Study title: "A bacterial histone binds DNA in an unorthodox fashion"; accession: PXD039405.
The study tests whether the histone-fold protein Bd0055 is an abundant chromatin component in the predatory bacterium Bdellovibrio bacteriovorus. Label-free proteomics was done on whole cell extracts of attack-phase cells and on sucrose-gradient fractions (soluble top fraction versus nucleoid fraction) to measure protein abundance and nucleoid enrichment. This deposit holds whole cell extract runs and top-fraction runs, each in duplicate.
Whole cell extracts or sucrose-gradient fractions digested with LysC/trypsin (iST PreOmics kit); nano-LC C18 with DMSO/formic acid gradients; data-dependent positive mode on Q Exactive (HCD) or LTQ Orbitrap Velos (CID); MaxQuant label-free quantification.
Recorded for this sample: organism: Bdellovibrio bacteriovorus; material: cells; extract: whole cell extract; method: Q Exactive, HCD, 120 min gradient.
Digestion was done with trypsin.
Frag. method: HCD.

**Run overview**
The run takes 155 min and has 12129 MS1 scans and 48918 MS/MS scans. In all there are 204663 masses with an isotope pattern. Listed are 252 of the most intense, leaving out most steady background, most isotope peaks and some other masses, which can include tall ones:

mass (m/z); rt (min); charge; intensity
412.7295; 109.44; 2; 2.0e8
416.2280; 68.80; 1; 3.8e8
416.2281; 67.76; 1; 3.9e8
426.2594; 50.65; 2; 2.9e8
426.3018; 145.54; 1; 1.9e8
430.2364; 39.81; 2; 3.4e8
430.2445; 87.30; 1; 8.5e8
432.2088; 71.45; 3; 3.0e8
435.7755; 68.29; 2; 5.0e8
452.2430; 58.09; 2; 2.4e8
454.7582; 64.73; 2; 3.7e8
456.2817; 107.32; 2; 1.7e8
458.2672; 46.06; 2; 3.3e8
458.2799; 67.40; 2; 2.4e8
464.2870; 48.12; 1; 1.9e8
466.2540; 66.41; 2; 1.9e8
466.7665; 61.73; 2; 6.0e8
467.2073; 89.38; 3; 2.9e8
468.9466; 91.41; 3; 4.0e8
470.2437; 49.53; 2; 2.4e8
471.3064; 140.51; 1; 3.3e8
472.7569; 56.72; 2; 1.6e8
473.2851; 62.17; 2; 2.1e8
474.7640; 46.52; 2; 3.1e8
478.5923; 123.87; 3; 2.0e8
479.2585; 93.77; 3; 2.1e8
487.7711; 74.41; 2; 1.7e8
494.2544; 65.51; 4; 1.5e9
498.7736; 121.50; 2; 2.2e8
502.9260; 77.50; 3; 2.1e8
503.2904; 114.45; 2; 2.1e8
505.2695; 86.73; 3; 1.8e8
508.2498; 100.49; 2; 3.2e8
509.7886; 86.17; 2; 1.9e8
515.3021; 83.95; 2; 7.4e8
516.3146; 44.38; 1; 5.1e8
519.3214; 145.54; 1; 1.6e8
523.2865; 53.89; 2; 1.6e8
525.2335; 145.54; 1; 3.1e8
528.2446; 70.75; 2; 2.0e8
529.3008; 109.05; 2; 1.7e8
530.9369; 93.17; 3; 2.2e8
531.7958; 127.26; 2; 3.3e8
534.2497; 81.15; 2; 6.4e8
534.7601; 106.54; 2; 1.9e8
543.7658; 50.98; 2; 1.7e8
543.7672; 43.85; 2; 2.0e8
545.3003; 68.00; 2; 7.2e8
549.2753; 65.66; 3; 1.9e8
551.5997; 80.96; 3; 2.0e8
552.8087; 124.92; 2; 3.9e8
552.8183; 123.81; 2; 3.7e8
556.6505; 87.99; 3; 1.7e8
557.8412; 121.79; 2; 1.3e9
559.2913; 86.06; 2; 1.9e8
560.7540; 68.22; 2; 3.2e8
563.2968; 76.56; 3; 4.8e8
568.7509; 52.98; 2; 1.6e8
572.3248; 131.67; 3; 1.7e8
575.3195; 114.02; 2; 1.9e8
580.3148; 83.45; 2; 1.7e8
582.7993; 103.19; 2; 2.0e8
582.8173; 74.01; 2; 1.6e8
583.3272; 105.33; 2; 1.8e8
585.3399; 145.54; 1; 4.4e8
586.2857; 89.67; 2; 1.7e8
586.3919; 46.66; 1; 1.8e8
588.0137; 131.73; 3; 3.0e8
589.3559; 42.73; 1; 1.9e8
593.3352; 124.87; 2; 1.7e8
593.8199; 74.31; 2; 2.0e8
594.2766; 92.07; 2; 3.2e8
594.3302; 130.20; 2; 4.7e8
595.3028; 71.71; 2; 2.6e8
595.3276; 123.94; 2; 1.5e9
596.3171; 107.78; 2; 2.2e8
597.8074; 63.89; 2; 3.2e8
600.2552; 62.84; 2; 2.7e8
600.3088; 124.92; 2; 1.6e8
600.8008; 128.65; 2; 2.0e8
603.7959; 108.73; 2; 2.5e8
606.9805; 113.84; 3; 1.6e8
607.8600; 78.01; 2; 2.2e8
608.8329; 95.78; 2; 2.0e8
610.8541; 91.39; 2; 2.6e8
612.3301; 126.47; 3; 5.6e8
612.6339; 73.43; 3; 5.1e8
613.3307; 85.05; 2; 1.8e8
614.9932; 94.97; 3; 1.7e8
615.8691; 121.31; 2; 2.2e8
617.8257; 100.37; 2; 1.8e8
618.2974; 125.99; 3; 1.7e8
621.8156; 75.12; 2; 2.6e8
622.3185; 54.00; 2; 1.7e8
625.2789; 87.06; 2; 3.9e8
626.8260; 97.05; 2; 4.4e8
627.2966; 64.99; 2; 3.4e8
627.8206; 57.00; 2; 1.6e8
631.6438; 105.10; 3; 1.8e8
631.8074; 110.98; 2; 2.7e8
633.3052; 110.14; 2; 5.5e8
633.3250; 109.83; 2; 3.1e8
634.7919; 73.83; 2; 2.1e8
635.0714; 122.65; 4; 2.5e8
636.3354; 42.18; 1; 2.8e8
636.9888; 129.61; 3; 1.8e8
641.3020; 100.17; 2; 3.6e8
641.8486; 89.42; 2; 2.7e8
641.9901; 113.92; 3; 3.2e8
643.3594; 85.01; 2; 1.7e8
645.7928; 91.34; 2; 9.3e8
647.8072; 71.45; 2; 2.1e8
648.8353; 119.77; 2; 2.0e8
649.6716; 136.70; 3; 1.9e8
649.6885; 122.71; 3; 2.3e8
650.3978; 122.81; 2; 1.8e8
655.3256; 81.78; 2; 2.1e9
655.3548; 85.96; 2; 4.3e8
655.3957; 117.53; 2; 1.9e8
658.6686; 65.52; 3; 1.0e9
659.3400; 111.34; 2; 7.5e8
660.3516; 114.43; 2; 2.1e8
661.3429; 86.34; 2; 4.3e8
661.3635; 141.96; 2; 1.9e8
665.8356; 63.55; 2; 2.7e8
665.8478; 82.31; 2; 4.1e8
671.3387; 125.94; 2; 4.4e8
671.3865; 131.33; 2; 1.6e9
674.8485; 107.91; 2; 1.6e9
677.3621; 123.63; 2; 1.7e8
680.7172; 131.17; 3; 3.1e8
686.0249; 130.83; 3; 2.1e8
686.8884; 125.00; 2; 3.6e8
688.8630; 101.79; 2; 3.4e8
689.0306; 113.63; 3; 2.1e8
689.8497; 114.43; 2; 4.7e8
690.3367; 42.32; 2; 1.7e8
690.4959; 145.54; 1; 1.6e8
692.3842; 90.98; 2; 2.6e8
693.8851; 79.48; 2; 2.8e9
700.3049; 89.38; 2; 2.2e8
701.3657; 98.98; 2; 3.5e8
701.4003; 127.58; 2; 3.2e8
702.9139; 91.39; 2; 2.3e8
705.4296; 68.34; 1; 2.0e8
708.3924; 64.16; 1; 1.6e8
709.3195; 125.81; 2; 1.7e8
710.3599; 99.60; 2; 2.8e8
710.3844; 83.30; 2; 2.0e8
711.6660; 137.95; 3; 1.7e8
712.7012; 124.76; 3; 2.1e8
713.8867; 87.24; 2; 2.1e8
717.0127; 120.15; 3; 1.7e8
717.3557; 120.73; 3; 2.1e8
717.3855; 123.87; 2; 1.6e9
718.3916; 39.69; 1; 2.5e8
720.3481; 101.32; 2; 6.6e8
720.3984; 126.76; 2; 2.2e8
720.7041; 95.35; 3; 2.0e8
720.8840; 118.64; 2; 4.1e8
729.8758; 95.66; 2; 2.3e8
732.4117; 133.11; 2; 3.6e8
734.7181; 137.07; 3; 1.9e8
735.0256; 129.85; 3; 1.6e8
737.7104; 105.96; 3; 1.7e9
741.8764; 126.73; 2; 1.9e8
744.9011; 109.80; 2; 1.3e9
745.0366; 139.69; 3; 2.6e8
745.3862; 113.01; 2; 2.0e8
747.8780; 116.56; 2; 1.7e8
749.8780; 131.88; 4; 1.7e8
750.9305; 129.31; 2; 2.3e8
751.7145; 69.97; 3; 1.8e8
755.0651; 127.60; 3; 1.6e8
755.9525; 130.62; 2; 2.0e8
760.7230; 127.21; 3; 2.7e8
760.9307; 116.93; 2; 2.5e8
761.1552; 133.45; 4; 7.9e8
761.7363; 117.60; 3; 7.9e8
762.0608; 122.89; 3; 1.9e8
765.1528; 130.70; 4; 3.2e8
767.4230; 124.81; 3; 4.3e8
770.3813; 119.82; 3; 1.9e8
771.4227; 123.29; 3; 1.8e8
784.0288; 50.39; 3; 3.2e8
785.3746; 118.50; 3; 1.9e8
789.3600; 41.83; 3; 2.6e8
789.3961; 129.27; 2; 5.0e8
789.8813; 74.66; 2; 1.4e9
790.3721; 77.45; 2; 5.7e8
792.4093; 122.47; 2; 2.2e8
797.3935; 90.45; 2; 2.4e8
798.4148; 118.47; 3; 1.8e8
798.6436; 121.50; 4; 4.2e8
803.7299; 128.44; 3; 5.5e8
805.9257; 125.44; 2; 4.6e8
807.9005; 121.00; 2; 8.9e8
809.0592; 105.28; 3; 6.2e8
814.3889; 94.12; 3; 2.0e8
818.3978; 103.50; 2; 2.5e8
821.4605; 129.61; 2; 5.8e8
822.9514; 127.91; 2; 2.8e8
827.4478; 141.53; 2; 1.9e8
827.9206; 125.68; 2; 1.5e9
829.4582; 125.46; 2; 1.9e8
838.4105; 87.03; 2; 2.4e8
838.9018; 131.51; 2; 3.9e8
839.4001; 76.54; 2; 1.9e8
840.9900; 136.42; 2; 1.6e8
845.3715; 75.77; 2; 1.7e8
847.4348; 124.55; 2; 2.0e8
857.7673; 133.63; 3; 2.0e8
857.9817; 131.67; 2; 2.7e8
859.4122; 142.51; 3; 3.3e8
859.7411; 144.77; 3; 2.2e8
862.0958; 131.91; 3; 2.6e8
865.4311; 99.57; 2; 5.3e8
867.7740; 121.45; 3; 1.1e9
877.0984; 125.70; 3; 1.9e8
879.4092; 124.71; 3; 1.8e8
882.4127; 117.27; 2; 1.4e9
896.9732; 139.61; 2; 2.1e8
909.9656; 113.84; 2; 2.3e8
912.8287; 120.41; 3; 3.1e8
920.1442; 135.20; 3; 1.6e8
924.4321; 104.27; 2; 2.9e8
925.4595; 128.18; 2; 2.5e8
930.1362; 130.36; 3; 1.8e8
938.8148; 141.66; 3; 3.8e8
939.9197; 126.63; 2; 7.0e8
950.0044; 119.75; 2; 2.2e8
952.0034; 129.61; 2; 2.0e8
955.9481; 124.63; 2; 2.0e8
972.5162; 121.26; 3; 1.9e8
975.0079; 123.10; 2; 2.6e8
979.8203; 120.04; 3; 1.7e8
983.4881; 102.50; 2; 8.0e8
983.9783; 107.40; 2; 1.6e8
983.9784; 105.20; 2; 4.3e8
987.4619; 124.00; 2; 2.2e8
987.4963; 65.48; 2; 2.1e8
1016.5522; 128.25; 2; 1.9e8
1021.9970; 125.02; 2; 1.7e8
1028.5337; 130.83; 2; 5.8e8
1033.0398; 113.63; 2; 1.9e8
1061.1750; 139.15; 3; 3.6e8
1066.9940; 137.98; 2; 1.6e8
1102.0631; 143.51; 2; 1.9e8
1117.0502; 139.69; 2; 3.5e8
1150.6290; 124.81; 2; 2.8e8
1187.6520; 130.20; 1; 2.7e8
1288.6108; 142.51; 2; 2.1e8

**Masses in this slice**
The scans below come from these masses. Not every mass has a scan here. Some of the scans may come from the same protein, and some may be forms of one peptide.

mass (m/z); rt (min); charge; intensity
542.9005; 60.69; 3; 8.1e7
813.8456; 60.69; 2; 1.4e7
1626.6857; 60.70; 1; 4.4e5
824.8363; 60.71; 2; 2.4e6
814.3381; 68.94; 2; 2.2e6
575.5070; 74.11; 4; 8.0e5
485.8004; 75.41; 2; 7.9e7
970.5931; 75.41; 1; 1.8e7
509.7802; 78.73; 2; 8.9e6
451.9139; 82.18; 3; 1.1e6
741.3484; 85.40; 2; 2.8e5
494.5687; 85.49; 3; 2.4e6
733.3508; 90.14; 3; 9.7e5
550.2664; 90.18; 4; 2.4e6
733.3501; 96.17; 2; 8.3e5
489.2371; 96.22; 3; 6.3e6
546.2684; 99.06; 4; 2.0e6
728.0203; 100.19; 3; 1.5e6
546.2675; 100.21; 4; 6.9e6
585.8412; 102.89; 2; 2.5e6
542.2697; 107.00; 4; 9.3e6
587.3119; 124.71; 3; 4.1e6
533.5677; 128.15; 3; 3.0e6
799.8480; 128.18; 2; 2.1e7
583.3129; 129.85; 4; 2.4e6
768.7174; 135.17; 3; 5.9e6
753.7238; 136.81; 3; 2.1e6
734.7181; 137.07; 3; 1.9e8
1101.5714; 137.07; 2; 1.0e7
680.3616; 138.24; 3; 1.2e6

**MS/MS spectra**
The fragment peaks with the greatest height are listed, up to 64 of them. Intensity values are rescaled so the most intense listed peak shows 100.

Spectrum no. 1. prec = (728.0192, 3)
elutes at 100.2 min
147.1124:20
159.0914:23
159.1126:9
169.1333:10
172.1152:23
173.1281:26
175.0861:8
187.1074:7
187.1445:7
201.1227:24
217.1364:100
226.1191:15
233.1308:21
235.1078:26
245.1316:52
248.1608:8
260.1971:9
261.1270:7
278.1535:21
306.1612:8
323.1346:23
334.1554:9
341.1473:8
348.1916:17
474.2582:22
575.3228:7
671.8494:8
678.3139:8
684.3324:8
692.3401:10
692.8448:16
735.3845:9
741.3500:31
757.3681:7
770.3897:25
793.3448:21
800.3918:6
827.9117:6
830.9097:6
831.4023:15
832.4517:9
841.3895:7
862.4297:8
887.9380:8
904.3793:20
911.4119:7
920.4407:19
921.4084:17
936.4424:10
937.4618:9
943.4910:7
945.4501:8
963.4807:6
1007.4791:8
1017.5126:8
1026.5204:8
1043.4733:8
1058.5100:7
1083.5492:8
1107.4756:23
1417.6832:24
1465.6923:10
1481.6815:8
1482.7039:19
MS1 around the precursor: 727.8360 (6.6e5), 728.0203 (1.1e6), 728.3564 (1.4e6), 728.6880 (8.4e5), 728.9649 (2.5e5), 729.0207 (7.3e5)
Candidates, best first:
1. MLVDNKPFTEAHFNLM[Oxidation]MK, probability 0.90
Ions assigned: a2 (217.1364), b2 (245.1316), y12 2+ (741.3500), y12-CH4SO (1417.6832), y2 (278.1535), y1 (147.1124), b12 2+ isotope (692.8448), y7 (936.4424), b12 2+ (692.3401), y6-CH4SO (735.3845), y12 (1481.6815), y8 (1007.4791), b6-NH3 (684.3324), y2-NH3 (261.1270), y15-NH3 2+ (911.4119)
Likely interfering peptide: SLFWQDGM[Oxidation]PETK (2+, m/z 727.84): b2 (201.1227), y2 (248.1608), b3 (348.1916), y4 (474.2582), y6 (678.3139), y7 (793.3448), y9 (1107.4756)

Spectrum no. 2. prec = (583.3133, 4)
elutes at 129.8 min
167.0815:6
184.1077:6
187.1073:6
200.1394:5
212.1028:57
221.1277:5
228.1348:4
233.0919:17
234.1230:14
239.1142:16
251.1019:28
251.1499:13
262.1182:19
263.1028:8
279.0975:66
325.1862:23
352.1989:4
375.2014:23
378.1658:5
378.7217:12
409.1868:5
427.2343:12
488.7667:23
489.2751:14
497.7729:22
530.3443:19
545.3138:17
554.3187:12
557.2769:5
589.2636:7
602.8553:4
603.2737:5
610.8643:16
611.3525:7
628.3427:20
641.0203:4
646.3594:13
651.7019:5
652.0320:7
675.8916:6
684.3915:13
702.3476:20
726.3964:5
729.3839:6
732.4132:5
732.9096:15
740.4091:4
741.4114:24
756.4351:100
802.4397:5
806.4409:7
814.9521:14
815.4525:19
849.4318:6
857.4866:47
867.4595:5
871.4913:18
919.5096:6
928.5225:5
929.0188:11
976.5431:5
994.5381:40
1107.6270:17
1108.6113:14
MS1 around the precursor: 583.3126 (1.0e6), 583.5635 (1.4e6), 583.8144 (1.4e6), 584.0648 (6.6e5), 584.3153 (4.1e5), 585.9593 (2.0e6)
Candidates, best first:
1. YDVPNLFNFLLHTPEGGLRK, probability 0.99
Ions assigned: y7 (756.4351), b2 (279.0975), int PN (212.1028), y8 (857.4866), y9 (994.5381), a2 (251.1019), y13 2+ (741.4114), int NLF (375.2014), int PNL (325.1862), y9-H2O 2+ (488.7667), y9 2+ (497.7729), b6 (702.3476), int FN (262.1182), y5 (530.3443), y14 2+ isotope (815.4525), y15 2+ (871.4913), y10-H2O 2+ (545.3138), y10 (1107.6270), y11 2+ (610.8643), int HT (239.1142), y13-NH3 2+ (732.9096), int FN-CO (234.1230), y14 2+ (814.9521), y12 2+ (684.3915), int LH (251.1499), y10 2+ (554.3187), y7 2+ (378.7217), y14-NH3 2+ (806.4409), b5 (589.2636), y17 3+ isotope (652.0320), int PN-CO (184.1077), y12-NH3 2+ (675.8916), y16-H2O 2+ (919.5096), int FNF (409.1868), y9-H2O (976.5431), y3-NH3 2+ (200.1394), y17 3+ (651.7019), y13-H2O 2+ (732.4132), y16 2+ (928.5225), b3 (378.1658), int LHT (352.1989), int NL (228.1348)

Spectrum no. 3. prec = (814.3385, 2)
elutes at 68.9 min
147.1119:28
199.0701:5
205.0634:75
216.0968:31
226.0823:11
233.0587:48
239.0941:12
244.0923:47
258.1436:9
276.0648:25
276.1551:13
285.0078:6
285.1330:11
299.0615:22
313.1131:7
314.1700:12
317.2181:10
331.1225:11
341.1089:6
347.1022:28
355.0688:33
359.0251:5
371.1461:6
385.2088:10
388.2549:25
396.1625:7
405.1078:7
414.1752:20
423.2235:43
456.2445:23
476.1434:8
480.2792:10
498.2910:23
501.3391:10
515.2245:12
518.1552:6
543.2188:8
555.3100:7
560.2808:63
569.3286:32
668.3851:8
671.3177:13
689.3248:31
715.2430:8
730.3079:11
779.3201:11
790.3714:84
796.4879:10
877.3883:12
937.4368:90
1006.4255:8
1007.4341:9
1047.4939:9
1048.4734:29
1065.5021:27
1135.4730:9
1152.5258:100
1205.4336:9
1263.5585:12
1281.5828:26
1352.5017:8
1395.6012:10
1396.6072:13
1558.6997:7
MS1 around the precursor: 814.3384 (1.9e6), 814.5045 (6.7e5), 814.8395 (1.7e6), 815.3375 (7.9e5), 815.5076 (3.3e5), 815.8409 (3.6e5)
Candidates, best first:
1. AC[Carbamidomethyl]N[Deamidated]ESQFTEHFEK, probability 0.50
Ions assigned: y9 (1152.5258), y7 (937.4368), y6 (790.3714), y4 (560.2808), y3 (423.2235), y5 (689.3248), int SQ (216.0968), y8-NH3 (1048.4734), b3 (347.1022), y1 (147.1119), y8 (1065.5021), y10 (1281.5828), int C[Carbamidomethyl]N[Deamidated] (276.0648), int EHF (414.1752), y5-H2O (671.3177), y11 (1396.6072), y2 (276.1551), y10-H2O (1263.5585), int FTEH (515.2245), int HF (285.1330), y2-H2O (258.1436), b10 (1205.4336), y8-H2O (1047.4939), b4 (476.1434), int EHFE (543.2188), b11 (1352.5017), int C[Carbamidomethyl]N[Deamidated]E (405.1078), int EHF-H2O (396.1625)

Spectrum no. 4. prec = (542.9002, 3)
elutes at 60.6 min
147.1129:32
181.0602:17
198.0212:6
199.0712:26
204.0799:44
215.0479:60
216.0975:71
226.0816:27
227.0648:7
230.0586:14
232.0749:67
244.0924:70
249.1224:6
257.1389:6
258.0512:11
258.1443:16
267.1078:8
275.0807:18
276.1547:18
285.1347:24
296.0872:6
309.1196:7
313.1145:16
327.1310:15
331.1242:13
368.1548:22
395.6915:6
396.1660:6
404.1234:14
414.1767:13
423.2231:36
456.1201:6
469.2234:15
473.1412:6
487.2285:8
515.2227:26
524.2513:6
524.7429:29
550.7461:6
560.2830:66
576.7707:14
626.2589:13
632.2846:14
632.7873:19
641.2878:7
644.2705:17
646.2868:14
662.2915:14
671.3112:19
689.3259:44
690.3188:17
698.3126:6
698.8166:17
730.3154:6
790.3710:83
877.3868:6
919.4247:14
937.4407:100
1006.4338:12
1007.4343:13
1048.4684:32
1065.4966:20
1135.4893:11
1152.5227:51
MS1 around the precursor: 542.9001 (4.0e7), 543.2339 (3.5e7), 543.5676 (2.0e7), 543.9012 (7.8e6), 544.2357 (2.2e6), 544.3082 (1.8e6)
Candidates, best first:
1. AC[Carbamidomethyl]NESQFTEHFEK, probability 0.99
Ions assigned: y7 (937.4407), y6 (790.3710), int SQ (216.0975), int NE (244.0924), b2 (232.0749), y4 (560.2830), y9 (1152.5227), y5 (689.3259), a2 (204.0799), y3 (423.2231), y8-NH3 (1048.4684), y1 (147.1129), y8-NH3 2+ (524.7429), int NE-H2O (226.0816), int FTEH (515.2227), int HF (285.1347), int TEH (368.1548), y8 (1065.4966), y10-H2O 2+ isotope (632.7873), y5-H2O (671.3112), y2 (276.1547), int C[Carbamidomethyl]N (275.0807), int NES-H2O (313.1145), y2-H2O (258.1443), y7 2+ (469.2234), int C[Carbamidomethyl]NE (404.1234), y10-H2O 2+ (632.2846), y9 2+ (576.7707), y7-H2O (919.4247), int NES (331.1242), int EHF (414.1767), int EH (267.1078), y10 2+ (641.2878), y8-H2O 2+ (524.2513), int FT (249.1224), int EHF-H2O (396.1660), int HF-CO (257.1389), y6 2+ (395.6915), y11 2+ (698.3126)

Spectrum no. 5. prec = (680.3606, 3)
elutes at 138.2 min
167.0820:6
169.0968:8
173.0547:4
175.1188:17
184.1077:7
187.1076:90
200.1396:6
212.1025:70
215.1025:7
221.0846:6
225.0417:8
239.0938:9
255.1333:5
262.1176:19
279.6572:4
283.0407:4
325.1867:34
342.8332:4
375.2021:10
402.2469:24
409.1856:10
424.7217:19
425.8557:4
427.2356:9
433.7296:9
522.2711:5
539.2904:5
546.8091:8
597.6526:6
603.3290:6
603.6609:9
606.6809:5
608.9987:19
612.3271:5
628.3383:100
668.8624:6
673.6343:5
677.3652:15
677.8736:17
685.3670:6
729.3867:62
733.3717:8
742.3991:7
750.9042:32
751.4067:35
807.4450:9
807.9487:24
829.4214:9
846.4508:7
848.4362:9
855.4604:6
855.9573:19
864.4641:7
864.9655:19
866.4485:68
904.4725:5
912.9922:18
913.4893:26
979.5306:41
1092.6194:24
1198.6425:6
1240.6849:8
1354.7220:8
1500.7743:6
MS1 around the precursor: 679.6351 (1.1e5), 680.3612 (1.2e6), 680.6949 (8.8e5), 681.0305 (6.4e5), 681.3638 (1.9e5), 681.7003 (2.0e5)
Candidates, best first:
1. DVPNLFNFLLHTPEGGLR, probability 0.99
Ions assigned: y6 (628.3383), a2 (187.1076), int PN (212.1025), y8 (866.4485), y7 (729.3867), y9 (979.5306), y13 2+ isotope (751.4067), int PNL (325.1867), y13 2+ (750.9042), y16 2+ isotope (913.4893), y4 (402.2469), y10 (1092.6194), y16 3+ (608.9987), y8-H2O 2+ (424.7217), y15-NH3 2+ (855.9573), int FN (262.1176), y16 2+ (912.9922), y1 (175.1188), y12 2+ (677.3652), int NLF (375.2021), int FNF (409.1856), y14 2+ (807.4450), y8 2+ (433.7296), y8-H2O (848.4362), y10 2+ (546.8091), y13-NH3 2+ (742.3991), b2 (215.1025), y15 2+ (864.4641), int PN-CO (184.1077), y15-H2O 2+ (855.4604), y13 (1500.7743), y12-NH3 2+ (668.8624), y16-NH3 2+ (904.4725), int LFNF (522.2711), b5 (539.2904)

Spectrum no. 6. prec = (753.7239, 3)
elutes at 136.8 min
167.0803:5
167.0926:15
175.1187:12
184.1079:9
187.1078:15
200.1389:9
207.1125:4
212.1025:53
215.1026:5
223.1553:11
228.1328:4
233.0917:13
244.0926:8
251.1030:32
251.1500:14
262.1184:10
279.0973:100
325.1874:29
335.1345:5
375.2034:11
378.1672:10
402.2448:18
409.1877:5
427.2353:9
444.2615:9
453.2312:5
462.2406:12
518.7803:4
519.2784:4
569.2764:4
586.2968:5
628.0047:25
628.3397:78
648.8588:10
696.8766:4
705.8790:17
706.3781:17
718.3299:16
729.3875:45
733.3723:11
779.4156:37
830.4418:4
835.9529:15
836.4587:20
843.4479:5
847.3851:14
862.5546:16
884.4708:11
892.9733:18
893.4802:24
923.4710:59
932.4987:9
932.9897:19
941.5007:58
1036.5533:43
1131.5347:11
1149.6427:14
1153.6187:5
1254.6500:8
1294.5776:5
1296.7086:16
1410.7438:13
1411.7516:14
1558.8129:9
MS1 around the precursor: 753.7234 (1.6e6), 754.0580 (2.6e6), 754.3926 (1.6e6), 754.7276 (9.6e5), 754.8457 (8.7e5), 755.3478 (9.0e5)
Compared with scan 2, this peptide measures about 71.07 Da lighter. Shared peaks include scan 2's b2 and b3. Moved by the same mass, divided by the ion's charge: scan 2's y9 to 923.4710 (y8 here), y9 2+ to 462.2406 (y8 2+ here), y10 to 1036.5533 (y9 here), y10 2+ to 518.7803 (y9 2+ here), y12 2+ to 648.8588 (y11 2+ here).
Candidates, best first:
1. YDVPNLFNFLLH[Carbamidomethyl]TPEGGLR, probability 0.90
Ions assigned: b2 (279.0973), y6 (628.3397), y8 (923.4710), y16 2+ (941.5007), int PN (212.1025), y7 (729.3875), y9 (1036.5533), y13 2+ (779.4156), a2 (251.1030), int PNL (325.1874), y16 3+ (628.0047), y15 2+ isotope (893.4802), y14 2+ isotope (836.4587), y16-NH3 2+ (932.9897), y4 (402.2448), y15 2+ (892.9733), y12 2+ isotope (706.3781), y12 2+ (705.8790), y11 (1296.7086), int DV-CO (187.1078), y14 2+ (835.9529), y10 (1149.6427), y12 isotope (1411.7516), y12 (1410.7438), y8 2+ (462.2406), y1 (175.1187), int NLF (375.2034), y15-NH3 2+ (884.4708), y11 2+ (648.8588), b3 (378.1672), int FN (262.1184), int PN-CO (184.1079), int NL-CO (200.1389), y16-H2O 2+ (932.4987), int EGG (244.0926), y8-H2O 2+ (453.2312), int DV (215.1026), int PNLFN (586.2968), int FNF (409.1877), y12-H2O 2+ (696.8766), int NL (228.1328), y9 2+ isotope (519.2784), y9 2+ (518.7803)

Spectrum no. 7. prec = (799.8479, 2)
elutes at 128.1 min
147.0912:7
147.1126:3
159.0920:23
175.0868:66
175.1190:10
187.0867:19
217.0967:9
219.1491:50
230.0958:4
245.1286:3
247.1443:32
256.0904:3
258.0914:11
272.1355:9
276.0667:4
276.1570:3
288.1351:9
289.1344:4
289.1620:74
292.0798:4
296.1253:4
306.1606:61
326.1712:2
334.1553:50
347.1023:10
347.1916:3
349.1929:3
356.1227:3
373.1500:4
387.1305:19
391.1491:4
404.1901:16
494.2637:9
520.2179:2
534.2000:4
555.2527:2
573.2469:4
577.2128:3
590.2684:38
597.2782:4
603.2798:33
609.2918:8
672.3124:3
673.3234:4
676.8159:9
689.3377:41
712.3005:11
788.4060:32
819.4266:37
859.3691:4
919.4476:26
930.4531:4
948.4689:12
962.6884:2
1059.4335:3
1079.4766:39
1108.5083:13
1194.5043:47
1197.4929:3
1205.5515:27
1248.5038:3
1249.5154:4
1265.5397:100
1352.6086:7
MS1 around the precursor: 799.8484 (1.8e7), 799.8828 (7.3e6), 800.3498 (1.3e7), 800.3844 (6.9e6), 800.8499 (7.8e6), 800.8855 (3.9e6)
Candidates, best first:
1. FWADC[Carbamidomethyl]MVVWDNR, probability 0.99
Ions assigned: y10 (1265.5397), y2 (289.1620), a2 (306.1606), b2 (334.1553), y9 (1194.5043), y5 (689.3377), y8 (1079.4766), y4 (590.2684), y6 (788.4060), y7 (919.4476), imm(W) (159.0920), y3 (404.1901), y1 (175.1190), int ADC[Carbamidomethyl] (347.1023), y2-NH3 (272.1355), y10-NH3 isotope (1249.5154), y4-NH3 (573.2469), int WAD (373.1500), int C[Carbamidomethyl]MV (391.1491), int DC[Carbamidomethyl] (276.0667), int C[Carbamidomethyl]M (292.0798), y10-NH3 (1248.5038), y5-NH3 (672.3124), b4 (520.2179)

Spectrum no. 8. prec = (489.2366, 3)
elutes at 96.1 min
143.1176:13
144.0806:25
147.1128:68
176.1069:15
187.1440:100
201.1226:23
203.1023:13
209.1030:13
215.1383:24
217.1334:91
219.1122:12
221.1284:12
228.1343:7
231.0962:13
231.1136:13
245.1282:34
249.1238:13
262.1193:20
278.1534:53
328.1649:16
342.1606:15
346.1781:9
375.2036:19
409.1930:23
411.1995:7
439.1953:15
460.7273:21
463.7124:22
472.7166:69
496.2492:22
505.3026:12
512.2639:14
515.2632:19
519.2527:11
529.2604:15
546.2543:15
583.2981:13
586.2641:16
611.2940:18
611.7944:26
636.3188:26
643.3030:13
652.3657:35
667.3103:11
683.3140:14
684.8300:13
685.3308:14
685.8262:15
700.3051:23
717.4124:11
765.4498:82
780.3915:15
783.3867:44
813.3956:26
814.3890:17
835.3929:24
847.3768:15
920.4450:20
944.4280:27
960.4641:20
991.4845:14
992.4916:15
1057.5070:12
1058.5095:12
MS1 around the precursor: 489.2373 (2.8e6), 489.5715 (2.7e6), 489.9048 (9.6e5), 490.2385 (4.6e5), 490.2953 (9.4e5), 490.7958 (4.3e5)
Candidates, best first:
1. PFTEAHFNLMMK, probability 0.99
Ions assigned: a2 (217.1334), b8 2+ (472.7166), y1 (147.1128), y2 (278.1534), y6 (783.3867), b2 (245.1282), b8 (944.4280), y5 (636.3188), y10 2+ isotope (611.7944), y3 (409.1930), b8-H2O 2+ (463.7124), y8 2+ (496.2492), y7 2+ (460.7273), int FN (262.1193), y7 (920.4450), int FNL (375.2036), y10 2+ (611.2940), b3-H2O (328.1649), b10-NH3 2+ (586.2641), b5 (546.2543), b9 2+ (529.2604), y8 isotope (992.4916), y11 2+ 2nd isotope (685.8262), b6 2+ (342.1606), int TEAH (439.1953), y11 2+ isotope (685.3308), y8 (991.4845), b6 (683.3140), int HFNL (512.2639), int FT-H2O (231.1136), y11 2+ (684.8300), int TE (231.0962), int FT (249.1238), int TE-CO (203.1023), int AH (209.1030), b9 isotope (1058.5095), int FT-CO (221.1284), b9 (1057.5070), b3 (346.1781), int NL (228.1343)

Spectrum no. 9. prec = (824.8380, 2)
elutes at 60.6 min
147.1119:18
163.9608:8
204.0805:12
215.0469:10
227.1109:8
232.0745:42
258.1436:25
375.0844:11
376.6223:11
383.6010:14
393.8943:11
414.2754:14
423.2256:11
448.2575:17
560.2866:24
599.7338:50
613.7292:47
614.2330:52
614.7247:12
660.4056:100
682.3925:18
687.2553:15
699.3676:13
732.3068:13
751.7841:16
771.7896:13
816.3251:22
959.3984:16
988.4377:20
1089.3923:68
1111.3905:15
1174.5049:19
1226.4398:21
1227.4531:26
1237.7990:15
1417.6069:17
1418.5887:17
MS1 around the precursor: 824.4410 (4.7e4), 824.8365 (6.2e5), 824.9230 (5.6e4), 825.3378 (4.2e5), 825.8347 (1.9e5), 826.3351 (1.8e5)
Relative to scan 4, this peptide measures about 21.98 Da heavier. Shared peaks include scan 4's b2, y1, y3 and y4. Shifted by that mass: scan 4's y9 to 1174.5049.
Candidates, best first:
1. AC[Carbamidomethyl]NESQFTEHFEK with a sodium ion in place of a proton (+21.982 Da); the site is not settled, probability 0.90
Ions assigned: b9 (1089.3923), b10 2+ isotope (614.2330), b10 2+ (613.7292), b2 (232.0745), b10 isotope (1227.4531), y2-H2O (258.1436), y4 (560.2866), precursor-NH3 2+ (816.3251), b10 (1226.4398), y9 (1174.5049), y1 (147.1119), y11 (1417.6069), b12 2+ (751.7841), b11 2+ (687.2553), a2 (204.0805), y3 (423.2256)

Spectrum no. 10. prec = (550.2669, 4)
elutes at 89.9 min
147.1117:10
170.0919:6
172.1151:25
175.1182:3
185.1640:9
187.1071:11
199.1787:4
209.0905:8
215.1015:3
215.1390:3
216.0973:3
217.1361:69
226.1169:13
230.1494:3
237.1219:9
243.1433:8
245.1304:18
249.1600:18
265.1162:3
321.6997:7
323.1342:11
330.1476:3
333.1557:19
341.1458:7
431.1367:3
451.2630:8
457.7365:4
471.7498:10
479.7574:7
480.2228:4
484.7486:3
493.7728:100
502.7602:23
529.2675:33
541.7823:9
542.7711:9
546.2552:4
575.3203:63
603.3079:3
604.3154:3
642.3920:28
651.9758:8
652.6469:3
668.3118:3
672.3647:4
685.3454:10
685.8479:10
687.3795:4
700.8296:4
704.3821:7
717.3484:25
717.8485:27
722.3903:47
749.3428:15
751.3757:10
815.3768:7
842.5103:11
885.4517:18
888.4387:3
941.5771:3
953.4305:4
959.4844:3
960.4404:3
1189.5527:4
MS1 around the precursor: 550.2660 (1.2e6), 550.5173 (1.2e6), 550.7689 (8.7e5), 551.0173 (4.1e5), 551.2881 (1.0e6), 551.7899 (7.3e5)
Compared with scan 1, this peptide measures about 16.00 Da heavier. The peaks in common include that scan's b2 and y1. Shifted by that mass, divided by the ion's charge: that scan's y12 2+ to 749.3428.
Candidates, best first:
1. MLVDNKPFTEAHFNLM[Oxidation]M[Oxidation]K, probability 0.90
Ions assigned: a2 (217.1361), y12-CH4SO 2+ isotope (717.8485), y12-CH4SO 2+ (717.3484), b2 (245.1304), y12 2+ (749.3428), y6-CH4SO (751.3757), y1 (147.1117), y16 3+ (651.9758), y6 (815.3768), y5 (668.3118), y2-CH4SO (230.1494), y7-CH4SO (888.4387)

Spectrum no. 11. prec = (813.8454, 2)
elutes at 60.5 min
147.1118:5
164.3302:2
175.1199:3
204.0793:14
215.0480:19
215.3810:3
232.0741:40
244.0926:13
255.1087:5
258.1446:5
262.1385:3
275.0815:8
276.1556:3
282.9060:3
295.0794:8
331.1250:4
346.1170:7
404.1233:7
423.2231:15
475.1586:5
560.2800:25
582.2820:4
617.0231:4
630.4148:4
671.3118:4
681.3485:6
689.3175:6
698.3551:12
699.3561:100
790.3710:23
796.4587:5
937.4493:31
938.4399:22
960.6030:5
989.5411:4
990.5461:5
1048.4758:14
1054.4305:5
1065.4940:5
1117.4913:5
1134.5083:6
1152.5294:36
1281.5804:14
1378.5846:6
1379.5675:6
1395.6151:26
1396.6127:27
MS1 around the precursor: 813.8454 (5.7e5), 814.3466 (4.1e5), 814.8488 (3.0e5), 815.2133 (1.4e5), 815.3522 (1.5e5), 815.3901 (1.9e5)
The same neutral mass as scan 4, at another charge and at about the same time. Shared peaks include scan 4's y2, y3, y4, y5, y6, y7, y8 and y9.
Candidates, best first:
1. AC[Carbamidomethyl]NESQFTEHFEK, probability 0.99
Ions assigned: b2 (232.0741), y9 (1152.5294), y7 (937.4493), y11 isotope (1396.6127), y11 (1395.6151), y4 (560.2800), y6 (790.3710), y3 (423.2231), a2 (204.0793), y8-NH3 (1048.4758), y10 (1281.5804), int NE (244.0926), int C[Carbamidomethyl]N (275.0815), b3 (346.1170), int C[Carbamidomethyl]NE (404.1233), y5 (689.3175), y9-H2O (1134.5083), y11-NH3 (1378.5846), b4 (475.1586), y8 (1065.4940), y2-H2O (258.1446), y1 (147.1118), y5-H2O (671.3118), int NES (331.1250), y2 (276.1556)

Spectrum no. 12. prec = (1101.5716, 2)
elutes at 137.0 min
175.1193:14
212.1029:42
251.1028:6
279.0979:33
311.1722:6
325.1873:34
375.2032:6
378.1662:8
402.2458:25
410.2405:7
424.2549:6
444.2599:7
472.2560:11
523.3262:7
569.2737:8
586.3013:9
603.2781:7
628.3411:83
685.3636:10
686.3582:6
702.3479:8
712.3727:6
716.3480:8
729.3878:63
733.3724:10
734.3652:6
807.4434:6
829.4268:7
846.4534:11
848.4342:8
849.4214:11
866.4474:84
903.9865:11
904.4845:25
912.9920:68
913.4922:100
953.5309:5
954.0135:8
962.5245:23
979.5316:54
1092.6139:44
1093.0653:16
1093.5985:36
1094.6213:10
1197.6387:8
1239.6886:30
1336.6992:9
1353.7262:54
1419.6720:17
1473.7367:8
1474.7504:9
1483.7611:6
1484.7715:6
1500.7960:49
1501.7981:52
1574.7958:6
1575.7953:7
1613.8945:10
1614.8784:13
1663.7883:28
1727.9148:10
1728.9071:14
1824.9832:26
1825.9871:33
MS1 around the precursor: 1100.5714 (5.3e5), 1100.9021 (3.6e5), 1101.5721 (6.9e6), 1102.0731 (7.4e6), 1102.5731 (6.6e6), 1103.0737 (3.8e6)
Against scan 6, this peptide measures about 57.02 Da lighter. The peaks in common include that scan's b2, b3, y1, y4, y6 and y7. Moved by the same mass: scan 6's y8 to 866.4474, y9 to 979.5316, y10 to 1092.6139, y11 to 1239.6886, y12 to 1353.7262.
Candidates, best first:
1. YDVPNLFNFLLHTPEGGLR, probability 0.99
Ions assigned: y16 2+ isotope (913.4922), y8 (866.4474), y6 (628.3411), y16 2+ (912.9920), y7 (729.3878), y12 (1353.7262), y9 (979.5316), y13 isotope (1501.7981), y13 (1500.7960), y10 (1092.6139), int PN (212.1029), int PNL (325.1873), y16 isotope (1825.9871), b2 (279.0979), y11 (1239.6886), y16 (1824.9832), y16-NH3 2+ (904.4845), y4 (402.2458), y17 2+ (962.5245), precursor-NH3 2+ (1093.0653), y1 (175.1193), y15 isotope (1728.9071), b7 (849.4214), y16-H2O 2+ (903.9865), int PNLF (472.2560), y14 (1613.8945), y15 (1727.9148), int PNLFN (586.3013), b11 (1336.6992), b6 (702.3479), y8-H2O (848.4342), b3 (378.1662), y17-NH3 2+ (954.0135), b13 isotope (1575.7953), int VPN (311.1722), int VPNL (424.2549), int NLF (375.2032), b13 (1574.7958), a2 (251.1028), y14 2+ (807.4434), y13-NH3 isotope (1484.7715), y13-NH3 (1483.7611)

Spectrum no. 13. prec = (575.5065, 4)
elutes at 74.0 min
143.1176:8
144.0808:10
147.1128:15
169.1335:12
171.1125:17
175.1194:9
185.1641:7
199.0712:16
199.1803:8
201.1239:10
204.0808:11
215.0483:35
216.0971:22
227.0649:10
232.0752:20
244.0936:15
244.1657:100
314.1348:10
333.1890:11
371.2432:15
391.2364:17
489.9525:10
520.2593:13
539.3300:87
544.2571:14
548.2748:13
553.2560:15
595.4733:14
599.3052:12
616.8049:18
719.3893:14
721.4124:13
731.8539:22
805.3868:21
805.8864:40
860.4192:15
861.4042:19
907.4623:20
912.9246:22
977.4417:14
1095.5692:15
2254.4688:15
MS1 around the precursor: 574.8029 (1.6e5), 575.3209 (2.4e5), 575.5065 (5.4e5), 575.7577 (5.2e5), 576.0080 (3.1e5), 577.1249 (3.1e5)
Compared with scan 4, the neutral mass is about 672.32 Da heavier. Recurring here: scan 4's b2 and y1. Shifted by that mass, divided by the ion's charge: that scan's y6 2+ to 731.8539 (y11 2+ here), y7 2+ to 805.3868 (y12 2+ here), y9 2+ to 912.9246 (y14 2+ here), y10 2+ to 977.4417 (y15 2+ here).
Candidates, best first:
1. AC[Carbamidomethyl]NESQFTEHFEK[Carbamidomethyl]QDFPK, probability 0.70
Ions assigned: y2 (244.1657), y12 2+ isotope (805.8864), y11 2+ (731.8539), y14 2+ (912.9246), y12 2+ (805.3868), b2 (232.0752), y9 2+ (616.8049), y3 (391.2364), y13-H2O 2+ (860.4192), y1 (147.1128), y15 2+ (977.4417), y8 2+ (548.2748), a2 (204.0808)

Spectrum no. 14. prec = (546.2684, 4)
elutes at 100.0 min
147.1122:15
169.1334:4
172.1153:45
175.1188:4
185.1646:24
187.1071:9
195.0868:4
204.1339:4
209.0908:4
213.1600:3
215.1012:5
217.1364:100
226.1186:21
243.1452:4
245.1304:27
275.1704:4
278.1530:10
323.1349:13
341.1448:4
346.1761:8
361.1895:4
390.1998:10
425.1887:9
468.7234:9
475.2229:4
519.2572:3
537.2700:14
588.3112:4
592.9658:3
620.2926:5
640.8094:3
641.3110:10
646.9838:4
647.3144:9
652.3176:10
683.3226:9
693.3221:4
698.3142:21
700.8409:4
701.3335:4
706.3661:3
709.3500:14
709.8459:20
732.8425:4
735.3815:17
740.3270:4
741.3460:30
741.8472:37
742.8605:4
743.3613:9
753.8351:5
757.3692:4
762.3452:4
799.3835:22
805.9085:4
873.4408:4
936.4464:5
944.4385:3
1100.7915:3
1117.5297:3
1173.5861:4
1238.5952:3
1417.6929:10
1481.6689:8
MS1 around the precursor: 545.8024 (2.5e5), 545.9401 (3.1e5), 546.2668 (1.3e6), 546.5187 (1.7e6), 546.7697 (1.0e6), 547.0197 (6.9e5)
The same neutral mass as scan 1, in a different charge state and at about the same time. Recurring here: that scan's b2, y1, y2, y7, y12 and y12 2+.
Candidates, best first:
1. MLVDNKPFTEAHFNLM[Oxidation]MK, probability 0.95
Ions assigned: a2 (217.1364), y12 2+ isotope (741.8472), y12 2+ (741.3460), b2 (245.1304), int LV-CO (185.1646), y6 (799.3835), y12-CH4SO 2+ isotope (709.8459), y6-CH4SO (735.3815), y1 (147.1122), y12-CH4SO 2+ (709.3500), y13 3+ (537.2700), y2 (278.1530), y12-CH4SO (1417.6929), y5 (652.3176), y7 2+ (468.7234), b12-H2O 2+ (683.3226), int VD-CO (187.1071), y3 (425.1887), int PFT (346.1761), y12 (1481.6689), y7 (936.4464), int VD (215.1012), int NK (243.1452), y3-CH4SO (361.1895), y12-NH3 2+ (732.8425), b13-NH3 2+ (757.3692), int LV (213.1600), b16-NH3 2+ (944.4385)

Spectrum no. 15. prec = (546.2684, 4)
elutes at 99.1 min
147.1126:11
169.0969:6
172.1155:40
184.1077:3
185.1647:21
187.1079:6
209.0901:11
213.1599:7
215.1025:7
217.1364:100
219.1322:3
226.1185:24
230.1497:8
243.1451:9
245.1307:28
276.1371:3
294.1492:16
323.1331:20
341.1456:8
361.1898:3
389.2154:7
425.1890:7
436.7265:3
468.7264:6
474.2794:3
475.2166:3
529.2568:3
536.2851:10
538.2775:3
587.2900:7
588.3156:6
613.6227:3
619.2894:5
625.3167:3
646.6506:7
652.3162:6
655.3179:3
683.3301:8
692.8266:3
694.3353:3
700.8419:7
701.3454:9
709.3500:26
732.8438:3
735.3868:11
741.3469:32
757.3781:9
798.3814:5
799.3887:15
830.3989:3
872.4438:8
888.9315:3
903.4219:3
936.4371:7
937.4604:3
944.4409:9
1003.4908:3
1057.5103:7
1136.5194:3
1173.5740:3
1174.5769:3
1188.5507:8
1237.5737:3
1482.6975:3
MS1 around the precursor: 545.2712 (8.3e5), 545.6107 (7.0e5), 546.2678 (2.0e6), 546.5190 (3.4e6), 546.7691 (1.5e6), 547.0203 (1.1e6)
Same precursor as scan 14. A modification may sit on another residue here, which would move the fragments between the two sites. Shared peaks include that scan's b2, y1, y3, y5, y6, y7, y7 2+ and y12 2+.
Candidates, best first:
1. MLVDNKPFTEAHFNLMM[Oxidation]K, probability 0.98
Ions assigned: a2 (217.1364), y12 2+ (741.3469), b2 (245.1307), y12-CH4SO 2+ (709.3500), int LV-CO (185.1647), y2 (294.1492), y6 (799.3887), y6-CH4SO (735.3868), y1 (147.1126), int NK (243.1451), y2-CH4SO (230.1497), b12-H2O 2+ (683.3301), y7-CH4SO (872.4438), y16 3+ (646.6506), y3 (425.1890), y10-CH4SO 2+ (587.2900), int LV (213.1599), int VD (215.1025), y7 (936.4371), int VD-CO (187.1079), y5-CH4SO (588.3156), y5 (652.3162), y7 2+ (468.7264), y10 2+ (619.2894), y10-CH4SO isotope (1174.5769), y4 (538.2775), y11 2+ (692.8266), y10 (1237.5737), y7-CH4SO 2+ (436.7265), int PFTE (475.2166), y12-NH3 2+ (732.8438), y3-CH4SO (361.1898), y2-H2O (276.1371), y9 (1136.5194), y10-CH4SO (1173.5740), y15 3+ (613.6227)

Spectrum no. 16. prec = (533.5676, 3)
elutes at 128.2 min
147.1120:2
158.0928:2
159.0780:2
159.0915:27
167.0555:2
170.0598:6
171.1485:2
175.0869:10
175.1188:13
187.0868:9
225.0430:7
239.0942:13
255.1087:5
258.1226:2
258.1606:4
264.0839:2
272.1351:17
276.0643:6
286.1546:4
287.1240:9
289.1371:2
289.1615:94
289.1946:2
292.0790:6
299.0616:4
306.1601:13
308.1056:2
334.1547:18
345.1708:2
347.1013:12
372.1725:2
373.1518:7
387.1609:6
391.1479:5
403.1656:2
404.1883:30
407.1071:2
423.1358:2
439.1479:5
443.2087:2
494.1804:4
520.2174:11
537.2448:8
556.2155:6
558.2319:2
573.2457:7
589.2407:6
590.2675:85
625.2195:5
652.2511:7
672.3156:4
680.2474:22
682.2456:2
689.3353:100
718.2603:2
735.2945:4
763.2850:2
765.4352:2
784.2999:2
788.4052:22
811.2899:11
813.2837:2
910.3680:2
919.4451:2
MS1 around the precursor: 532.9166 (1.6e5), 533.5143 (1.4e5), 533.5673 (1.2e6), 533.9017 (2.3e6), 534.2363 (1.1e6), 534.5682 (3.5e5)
Same neutral mass as scan 7, in a different charge state and at about the same time. Recurring here: scan 7's b4, y1, y2, y3, y4, y5, y6 and y7.
Candidates, best first:
1. FWADC[Carbamidomethyl]MVVWDNR, probability 0.99
Ions assigned: y5 (689.3353), y2 (289.1615), y4 (590.2675), y3 (404.1883), imm(W) (159.0915), b5 (680.2474), y6 (788.4052), b2 (334.1547), y2-NH3 (272.1351), y1 (175.1188), a2 (306.1601), int ADC[Carbamidomethyl] (347.1013), b4 (520.2174), b6 (811.2899), y4-NH3 2+ (287.1240), a5 (652.2511), y4-NH3 (573.2457), int WAD (373.1518), y9-NH3 2+ (589.2407), int C[Carbamidomethyl]M (292.0790), int DC[Carbamidomethyl] (276.0643), y3-NH3 (387.1609), int C[Carbamidomethyl]MV (391.1479), int VW-CO (258.1606), int VW (286.1546), y5-NH3 (672.3156), y7 (919.4451), int DC[Carbamidomethyl]M (407.1071), y1-NH3 (158.0928), int C[Carbamidomethyl]M-CO (264.0839), int WA (258.1226), y5 2+ (345.1708)

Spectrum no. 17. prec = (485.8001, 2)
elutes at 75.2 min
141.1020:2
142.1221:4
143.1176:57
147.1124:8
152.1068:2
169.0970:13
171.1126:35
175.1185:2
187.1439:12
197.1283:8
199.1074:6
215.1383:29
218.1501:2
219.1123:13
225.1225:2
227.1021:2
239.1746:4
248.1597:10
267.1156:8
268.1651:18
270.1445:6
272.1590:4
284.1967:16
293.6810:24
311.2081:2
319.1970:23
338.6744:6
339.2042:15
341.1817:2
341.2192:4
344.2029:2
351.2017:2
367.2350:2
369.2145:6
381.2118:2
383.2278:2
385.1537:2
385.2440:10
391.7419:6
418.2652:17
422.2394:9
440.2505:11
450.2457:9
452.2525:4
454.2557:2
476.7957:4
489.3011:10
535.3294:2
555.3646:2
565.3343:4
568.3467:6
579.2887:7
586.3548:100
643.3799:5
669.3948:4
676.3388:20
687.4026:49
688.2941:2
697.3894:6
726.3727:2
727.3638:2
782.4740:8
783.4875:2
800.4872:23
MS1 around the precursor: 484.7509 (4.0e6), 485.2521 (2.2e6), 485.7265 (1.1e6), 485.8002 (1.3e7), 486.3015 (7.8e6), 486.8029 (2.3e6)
Candidates, best first:
1. GLLTPAVATK, probability 0.99
Ions assigned: y6 (586.3548), a2 (143.1176), y7 (687.4026), b2 (171.1126), int LT (215.1383), y6 2+ (293.6810), y8 (800.4872), y3 (319.1970), int PAV (268.1651), y4 (418.2652), b3 (284.1967), int PAVA (339.2042), int PA (169.0970), int LT-CO (187.1439), int PAVAT (440.2505), y2 (248.1597), b4 (385.2440), y5 (489.3011), int LT-H2O (197.1283), y8-H2O (782.4740), y1 (147.1124), y8-H2O 2+ (391.7419), y6-H2O (568.3467), int TP (199.1074), int TPAV (369.2145), int TPA (270.1445), y7-H2O (669.3948), precursor-H2O 2+ (476.7957), int VAT (272.1590), b4-H2O (367.2350), y7 2+ (344.2029), int LTPA (383.2278), int PA-CO (141.1020)

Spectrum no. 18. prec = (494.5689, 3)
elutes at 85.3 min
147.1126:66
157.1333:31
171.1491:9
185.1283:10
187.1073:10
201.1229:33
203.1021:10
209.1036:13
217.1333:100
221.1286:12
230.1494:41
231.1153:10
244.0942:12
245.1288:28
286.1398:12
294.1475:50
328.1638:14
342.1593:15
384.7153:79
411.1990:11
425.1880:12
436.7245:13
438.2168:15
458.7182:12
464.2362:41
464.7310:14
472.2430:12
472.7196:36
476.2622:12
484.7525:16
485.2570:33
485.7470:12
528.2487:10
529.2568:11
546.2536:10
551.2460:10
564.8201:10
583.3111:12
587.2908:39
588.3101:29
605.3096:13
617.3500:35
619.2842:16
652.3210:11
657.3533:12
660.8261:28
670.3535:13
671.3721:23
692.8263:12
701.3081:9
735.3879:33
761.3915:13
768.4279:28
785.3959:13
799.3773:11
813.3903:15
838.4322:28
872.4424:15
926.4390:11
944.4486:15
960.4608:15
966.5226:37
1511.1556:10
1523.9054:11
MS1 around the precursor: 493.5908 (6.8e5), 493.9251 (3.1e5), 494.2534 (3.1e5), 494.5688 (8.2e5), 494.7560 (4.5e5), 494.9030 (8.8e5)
Against scan 8, this peptide measures about 16.00 Da heavier. Recurring here: that scan's b2, b5, b6 2+, b8 2+, b9 2+ and y1. Moved by the same mass, divided by the ion's charge: that scan's y2 to 294.1475, y3 to 425.1880, y5 to 652.3210, y6 to 799.3773, y10 2+ to 619.2842.
Candidates, best first:
1. PFTEAHFNLMM[Oxidation]K, probability 0.90
2. PFTEAHFNLM[Oxidation]MK, probability 0.05
The doubt is over which residue is modified.
Ions assigned for the leading candidate: a2 (217.1333), y1 (147.1126), y2 (294.1475), y2-CH4SO (230.1494), y10-CH4SO 2+ (587.2908), b8 2+ (472.7196), y6-CH4SO (735.3879), b2 (245.1288), y11-CH4SO 2+ (660.8261), y10 2+ (619.2842), y7-CH4SO (872.4424), b6 2+ (342.1593), b3-H2O (328.1638), y3 (425.1880), y11 2+ (692.8263), y6 (799.3773), b9 2+ (529.2568), y5 (652.3210), b5 (546.2536), b5-H2O (528.2487)

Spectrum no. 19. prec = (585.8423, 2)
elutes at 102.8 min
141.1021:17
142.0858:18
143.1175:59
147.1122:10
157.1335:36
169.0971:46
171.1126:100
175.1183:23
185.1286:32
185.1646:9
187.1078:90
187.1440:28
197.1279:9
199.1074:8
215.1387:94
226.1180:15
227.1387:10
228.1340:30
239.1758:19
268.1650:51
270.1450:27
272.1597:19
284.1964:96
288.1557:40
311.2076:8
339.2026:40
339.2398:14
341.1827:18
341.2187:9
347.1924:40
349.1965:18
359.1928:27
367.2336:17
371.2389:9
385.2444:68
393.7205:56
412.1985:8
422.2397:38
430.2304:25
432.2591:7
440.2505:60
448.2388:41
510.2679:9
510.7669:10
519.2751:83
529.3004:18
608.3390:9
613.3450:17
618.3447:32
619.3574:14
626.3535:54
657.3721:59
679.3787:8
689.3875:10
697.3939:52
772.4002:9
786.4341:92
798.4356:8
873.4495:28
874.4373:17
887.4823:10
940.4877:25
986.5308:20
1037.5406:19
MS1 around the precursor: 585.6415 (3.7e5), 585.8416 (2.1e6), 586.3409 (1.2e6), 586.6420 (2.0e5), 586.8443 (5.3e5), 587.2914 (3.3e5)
Compared with scan 17, this peptide measures about 200.08 Da heavier. Shared peaks include that scan's b2, b3 and b4. Moved by the same mass: that scan's y1 to 347.1924 (y3 here), y2 to 448.2388 (y4 here), y3 to 519.2751 (y5 here), y4 to 618.3447 (y6 here), y5 to 689.3875 (y7 here).
Candidates, best first:
1. GLLTPAVATK[Carboxymethyl]AA, probability 0.70
Ions assigned: b2 (171.1126), b3 (284.1964), y8 (786.4341), y5 (519.2751), b4 (385.2444), int PAVAT (440.2505), a2 (143.1175), y8 2+ (393.7205), int PAVATK[Carboxymethyl] (626.3535), int PAV (268.1650), y4 (448.2388), int PAVA (339.2026), y3 (347.1924), y6 (618.3447), int TPA (270.1450), int ATK[Carboxymethyl] (359.1928), y4-H2O (430.2304), int VAT (272.1597), int ATK[Carboxymethyl]-H2O (341.1827), b4-H2O (367.2336), y7 (689.3875), y9 (887.4823)

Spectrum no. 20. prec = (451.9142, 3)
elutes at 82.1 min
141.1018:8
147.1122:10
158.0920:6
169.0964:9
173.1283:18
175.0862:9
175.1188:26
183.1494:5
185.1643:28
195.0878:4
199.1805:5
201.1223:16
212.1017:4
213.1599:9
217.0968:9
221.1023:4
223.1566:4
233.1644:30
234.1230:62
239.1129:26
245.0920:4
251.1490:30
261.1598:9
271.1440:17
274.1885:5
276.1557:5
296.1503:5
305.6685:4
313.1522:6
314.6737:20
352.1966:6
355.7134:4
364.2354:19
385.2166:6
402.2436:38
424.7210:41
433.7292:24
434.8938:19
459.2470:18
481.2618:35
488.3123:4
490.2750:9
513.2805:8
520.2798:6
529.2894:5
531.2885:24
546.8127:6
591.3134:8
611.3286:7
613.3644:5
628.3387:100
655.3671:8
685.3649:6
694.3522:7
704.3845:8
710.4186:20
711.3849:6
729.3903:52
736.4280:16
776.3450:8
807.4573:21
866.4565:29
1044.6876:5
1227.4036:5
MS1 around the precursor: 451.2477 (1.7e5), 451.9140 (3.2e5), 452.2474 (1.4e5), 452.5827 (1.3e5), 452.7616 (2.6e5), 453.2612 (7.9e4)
Relative to scan 5, this peptide measures about 685.34 Da lighter. The peaks in common include that scan's y1, y4, y6, y7, y8, y8 2+ and y10 2+.
Candidates, best first:
1. NFLLHTPEGGLR, probability 0.99
Ions assigned: y6 (628.3387), a2 (234.1230), y7 (729.3903), y8-H2O 2+ (424.7210), y4 (402.2436), y9-H2O 2+ (481.2618), int LH (251.1490), int FL-CO (233.1644), y8 (866.4565), int HT (239.1129), y1 (175.1188), y5 (531.2885), y8 2+ (433.7292), y6 2+ (314.6737), int LLH (364.2354), y9 2+ (490.2750), int FL (261.1598), y5-H2O (513.2805), y10 2+ (546.8127), y7-H2O (711.3849), int LHT (352.1966), y1-NH3 (158.0920), y4-NH3 (385.2166), b2-NH3 (245.0920), int LH-CO (223.1566), int HT-H2O (221.1023), y6-H2O 2+ (305.6685)

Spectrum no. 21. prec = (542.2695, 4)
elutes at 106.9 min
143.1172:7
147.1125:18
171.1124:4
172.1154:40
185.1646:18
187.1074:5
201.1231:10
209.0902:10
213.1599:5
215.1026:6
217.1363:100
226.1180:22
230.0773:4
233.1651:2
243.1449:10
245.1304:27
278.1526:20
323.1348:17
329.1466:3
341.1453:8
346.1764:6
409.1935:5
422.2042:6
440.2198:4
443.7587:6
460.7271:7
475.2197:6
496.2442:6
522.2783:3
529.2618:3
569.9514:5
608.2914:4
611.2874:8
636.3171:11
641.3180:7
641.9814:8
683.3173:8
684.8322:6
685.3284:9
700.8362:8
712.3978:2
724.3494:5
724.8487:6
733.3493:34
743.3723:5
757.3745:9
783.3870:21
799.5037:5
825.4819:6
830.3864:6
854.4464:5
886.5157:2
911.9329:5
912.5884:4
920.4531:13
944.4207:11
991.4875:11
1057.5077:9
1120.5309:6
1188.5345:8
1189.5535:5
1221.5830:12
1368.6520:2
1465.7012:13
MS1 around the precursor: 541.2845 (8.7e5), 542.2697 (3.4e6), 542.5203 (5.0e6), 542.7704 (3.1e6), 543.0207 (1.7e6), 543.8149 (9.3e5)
Relative to scan 1, this peptide measures about 15.99 Da lighter. Recurring here: scan 1's b2, y1 and y2. Moved by the same mass, divided by the ion's charge: that scan's y7 to 920.4531, y8 to 991.4875, y12 to 1465.7012, y12 2+ to 733.3493.
Candidates, best first:
1. MLVDNKPFTEAHFNLMMK, probability 0.99
Ions assigned: a2 (217.1363), y12 2+ (733.3493), b2 (245.1304), y6 (783.3870), y2 (278.1526), y1 (147.1125), int LV-CO (185.1646), y12 (1465.7012), y7 (920.4531), y10 (1221.5830), y8 (991.4875), y5 (636.3171), int NK (243.1449), b13-NH3 2+ (757.3745), y11 2+ isotope (685.3284), y10 2+ (611.2874), int PFTEAH (683.3173), y7 2+ (460.7271), y16 3+ (641.3180), y12-NH3 2+ (724.8487), y11 2+ (684.8322), y9 (1120.5309), int VD (215.1026), y8 2+ (496.2442), int PFT (346.1764), int PFTE (475.2197), y15 2+ (911.9329), y12-H2O 2+ (724.3494), int LV (213.1599), y3 (409.1935), int VD-CO (187.1074), y14 3+ (569.9514), y15 3+ (608.2914), int DN (230.0773), int VDN (329.1466), y4 (522.2783), y11 (1368.6520)

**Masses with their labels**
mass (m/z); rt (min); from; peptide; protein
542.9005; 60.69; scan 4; AC[Carbamidomethyl]NESQFTEHFEK; Uncharacterized protein (Q6MQ41)
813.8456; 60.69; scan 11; AC[Carbamidomethyl]NESQFTEHFEK; Uncharacterized protein (Q6MQ41)
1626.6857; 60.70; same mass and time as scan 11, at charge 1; AC[Carbamidomethyl]NESQFTEHFEK; Uncharacterized protein (Q6MQ41)
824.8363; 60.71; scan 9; AC[Carbamidomethyl]NESQFTEHFEK with a sodium ion in place of a proton (+21.982 Da); the site is not settled; Uncharacterized protein (Q6MQ41)
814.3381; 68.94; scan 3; AC[Carbamidomethyl]N[Deamidated]ESQFTEHFEK (only a guess); Uncharacterized protein (Q6MQ41), if the peptide is right
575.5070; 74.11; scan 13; AC[Carbamidomethyl]NESQFTEHFEK[Carbamidomethyl]QDFPK (uncertain); Uncharacterized protein (Q6MQ41), if the peptide is right
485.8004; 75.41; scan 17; GLLTPAVATK; Uncharacterized protein (Q6MQ41)
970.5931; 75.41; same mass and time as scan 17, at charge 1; GLLTPAVATK; Uncharacterized protein (Q6MQ41)
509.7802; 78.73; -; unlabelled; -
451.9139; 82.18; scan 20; NFLLHTPEGGLR; Uncharacterized protein (Q6MQ41)
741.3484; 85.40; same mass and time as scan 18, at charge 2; PFTEAHFNLMM[Oxidation]K (site uncertain); Uncharacterized protein (Q6MQ41)
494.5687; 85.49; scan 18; PFTEAHFNLMM[Oxidation]K (site uncertain); Uncharacterized protein (Q6MQ41)
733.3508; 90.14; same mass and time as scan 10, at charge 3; MLVDNKPFTEAHFNLM[Oxidation]M[Oxidation]K; Uncharacterized protein (Q6MQ41)
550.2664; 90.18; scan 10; MLVDNKPFTEAHFNLM[Oxidation]M[Oxidation]K; Uncharacterized protein (Q6MQ41)
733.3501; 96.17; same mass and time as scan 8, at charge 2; PFTEAHFNLMMK; Uncharacterized protein (Q6MQ41)
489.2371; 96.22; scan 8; PFTEAHFNLMMK; Uncharacterized protein (Q6MQ41)
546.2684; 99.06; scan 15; MLVDNKPFTEAHFNLMM[Oxidation]K; Uncharacterized protein (Q6MQ41)
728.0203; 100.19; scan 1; MLVDNKPFTEAHFNLM[Oxidation]MK; Uncharacterized protein (Q6MQ41)
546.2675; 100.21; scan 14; MLVDNKPFTEAHFNLM[Oxidation]MK; Uncharacterized protein (Q6MQ41)
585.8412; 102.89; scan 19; GLLTPAVATK[Carboxymethyl]AA (uncertain); Uncharacterized protein (Q6MQ41), if the peptide is right
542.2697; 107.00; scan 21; MLVDNKPFTEAHFNLMMK; Uncharacterized protein (Q6MQ41)
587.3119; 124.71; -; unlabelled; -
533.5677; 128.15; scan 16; FWADC[Carbamidomethyl]MVVWDNR; Uncharacterized protein (Q6MQ41)
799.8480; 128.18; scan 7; FWADC[Carbamidomethyl]MVVWDNR; Uncharacterized protein (Q6MQ41)
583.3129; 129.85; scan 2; YDVPNLFNFLLHTPEGGLRK; Uncharacterized protein (Q6MQ41)
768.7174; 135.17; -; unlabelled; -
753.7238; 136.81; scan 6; YDVPNLFNFLLH[Carbamidomethyl]TPEGGLR; Uncharacterized protein (Q6MQ41)
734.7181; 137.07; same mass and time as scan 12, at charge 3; YDVPNLFNFLLHTPEGGLR; Uncharacterized protein (Q6MQ41)
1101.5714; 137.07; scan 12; YDVPNLFNFLLHTPEGGLR; Uncharacterized protein (Q6MQ41)
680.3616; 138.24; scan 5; DVPNLFNFLLHTPEGGLR; Uncharacterized protein (Q6MQ41)

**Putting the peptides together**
- Scans 1, 2, 4, 5, 6, 7, 8, 9, 10, 11, 12, 14, 15, 16, 17, 18, 20 and 21: 9 peptides of Uncharacterized protein (Bd0644, Q6MQ41). These scans cover residues 50-87, 91-103 and 122-143 of its 145 residues. Scans 3, 13 and 19 may belong here too.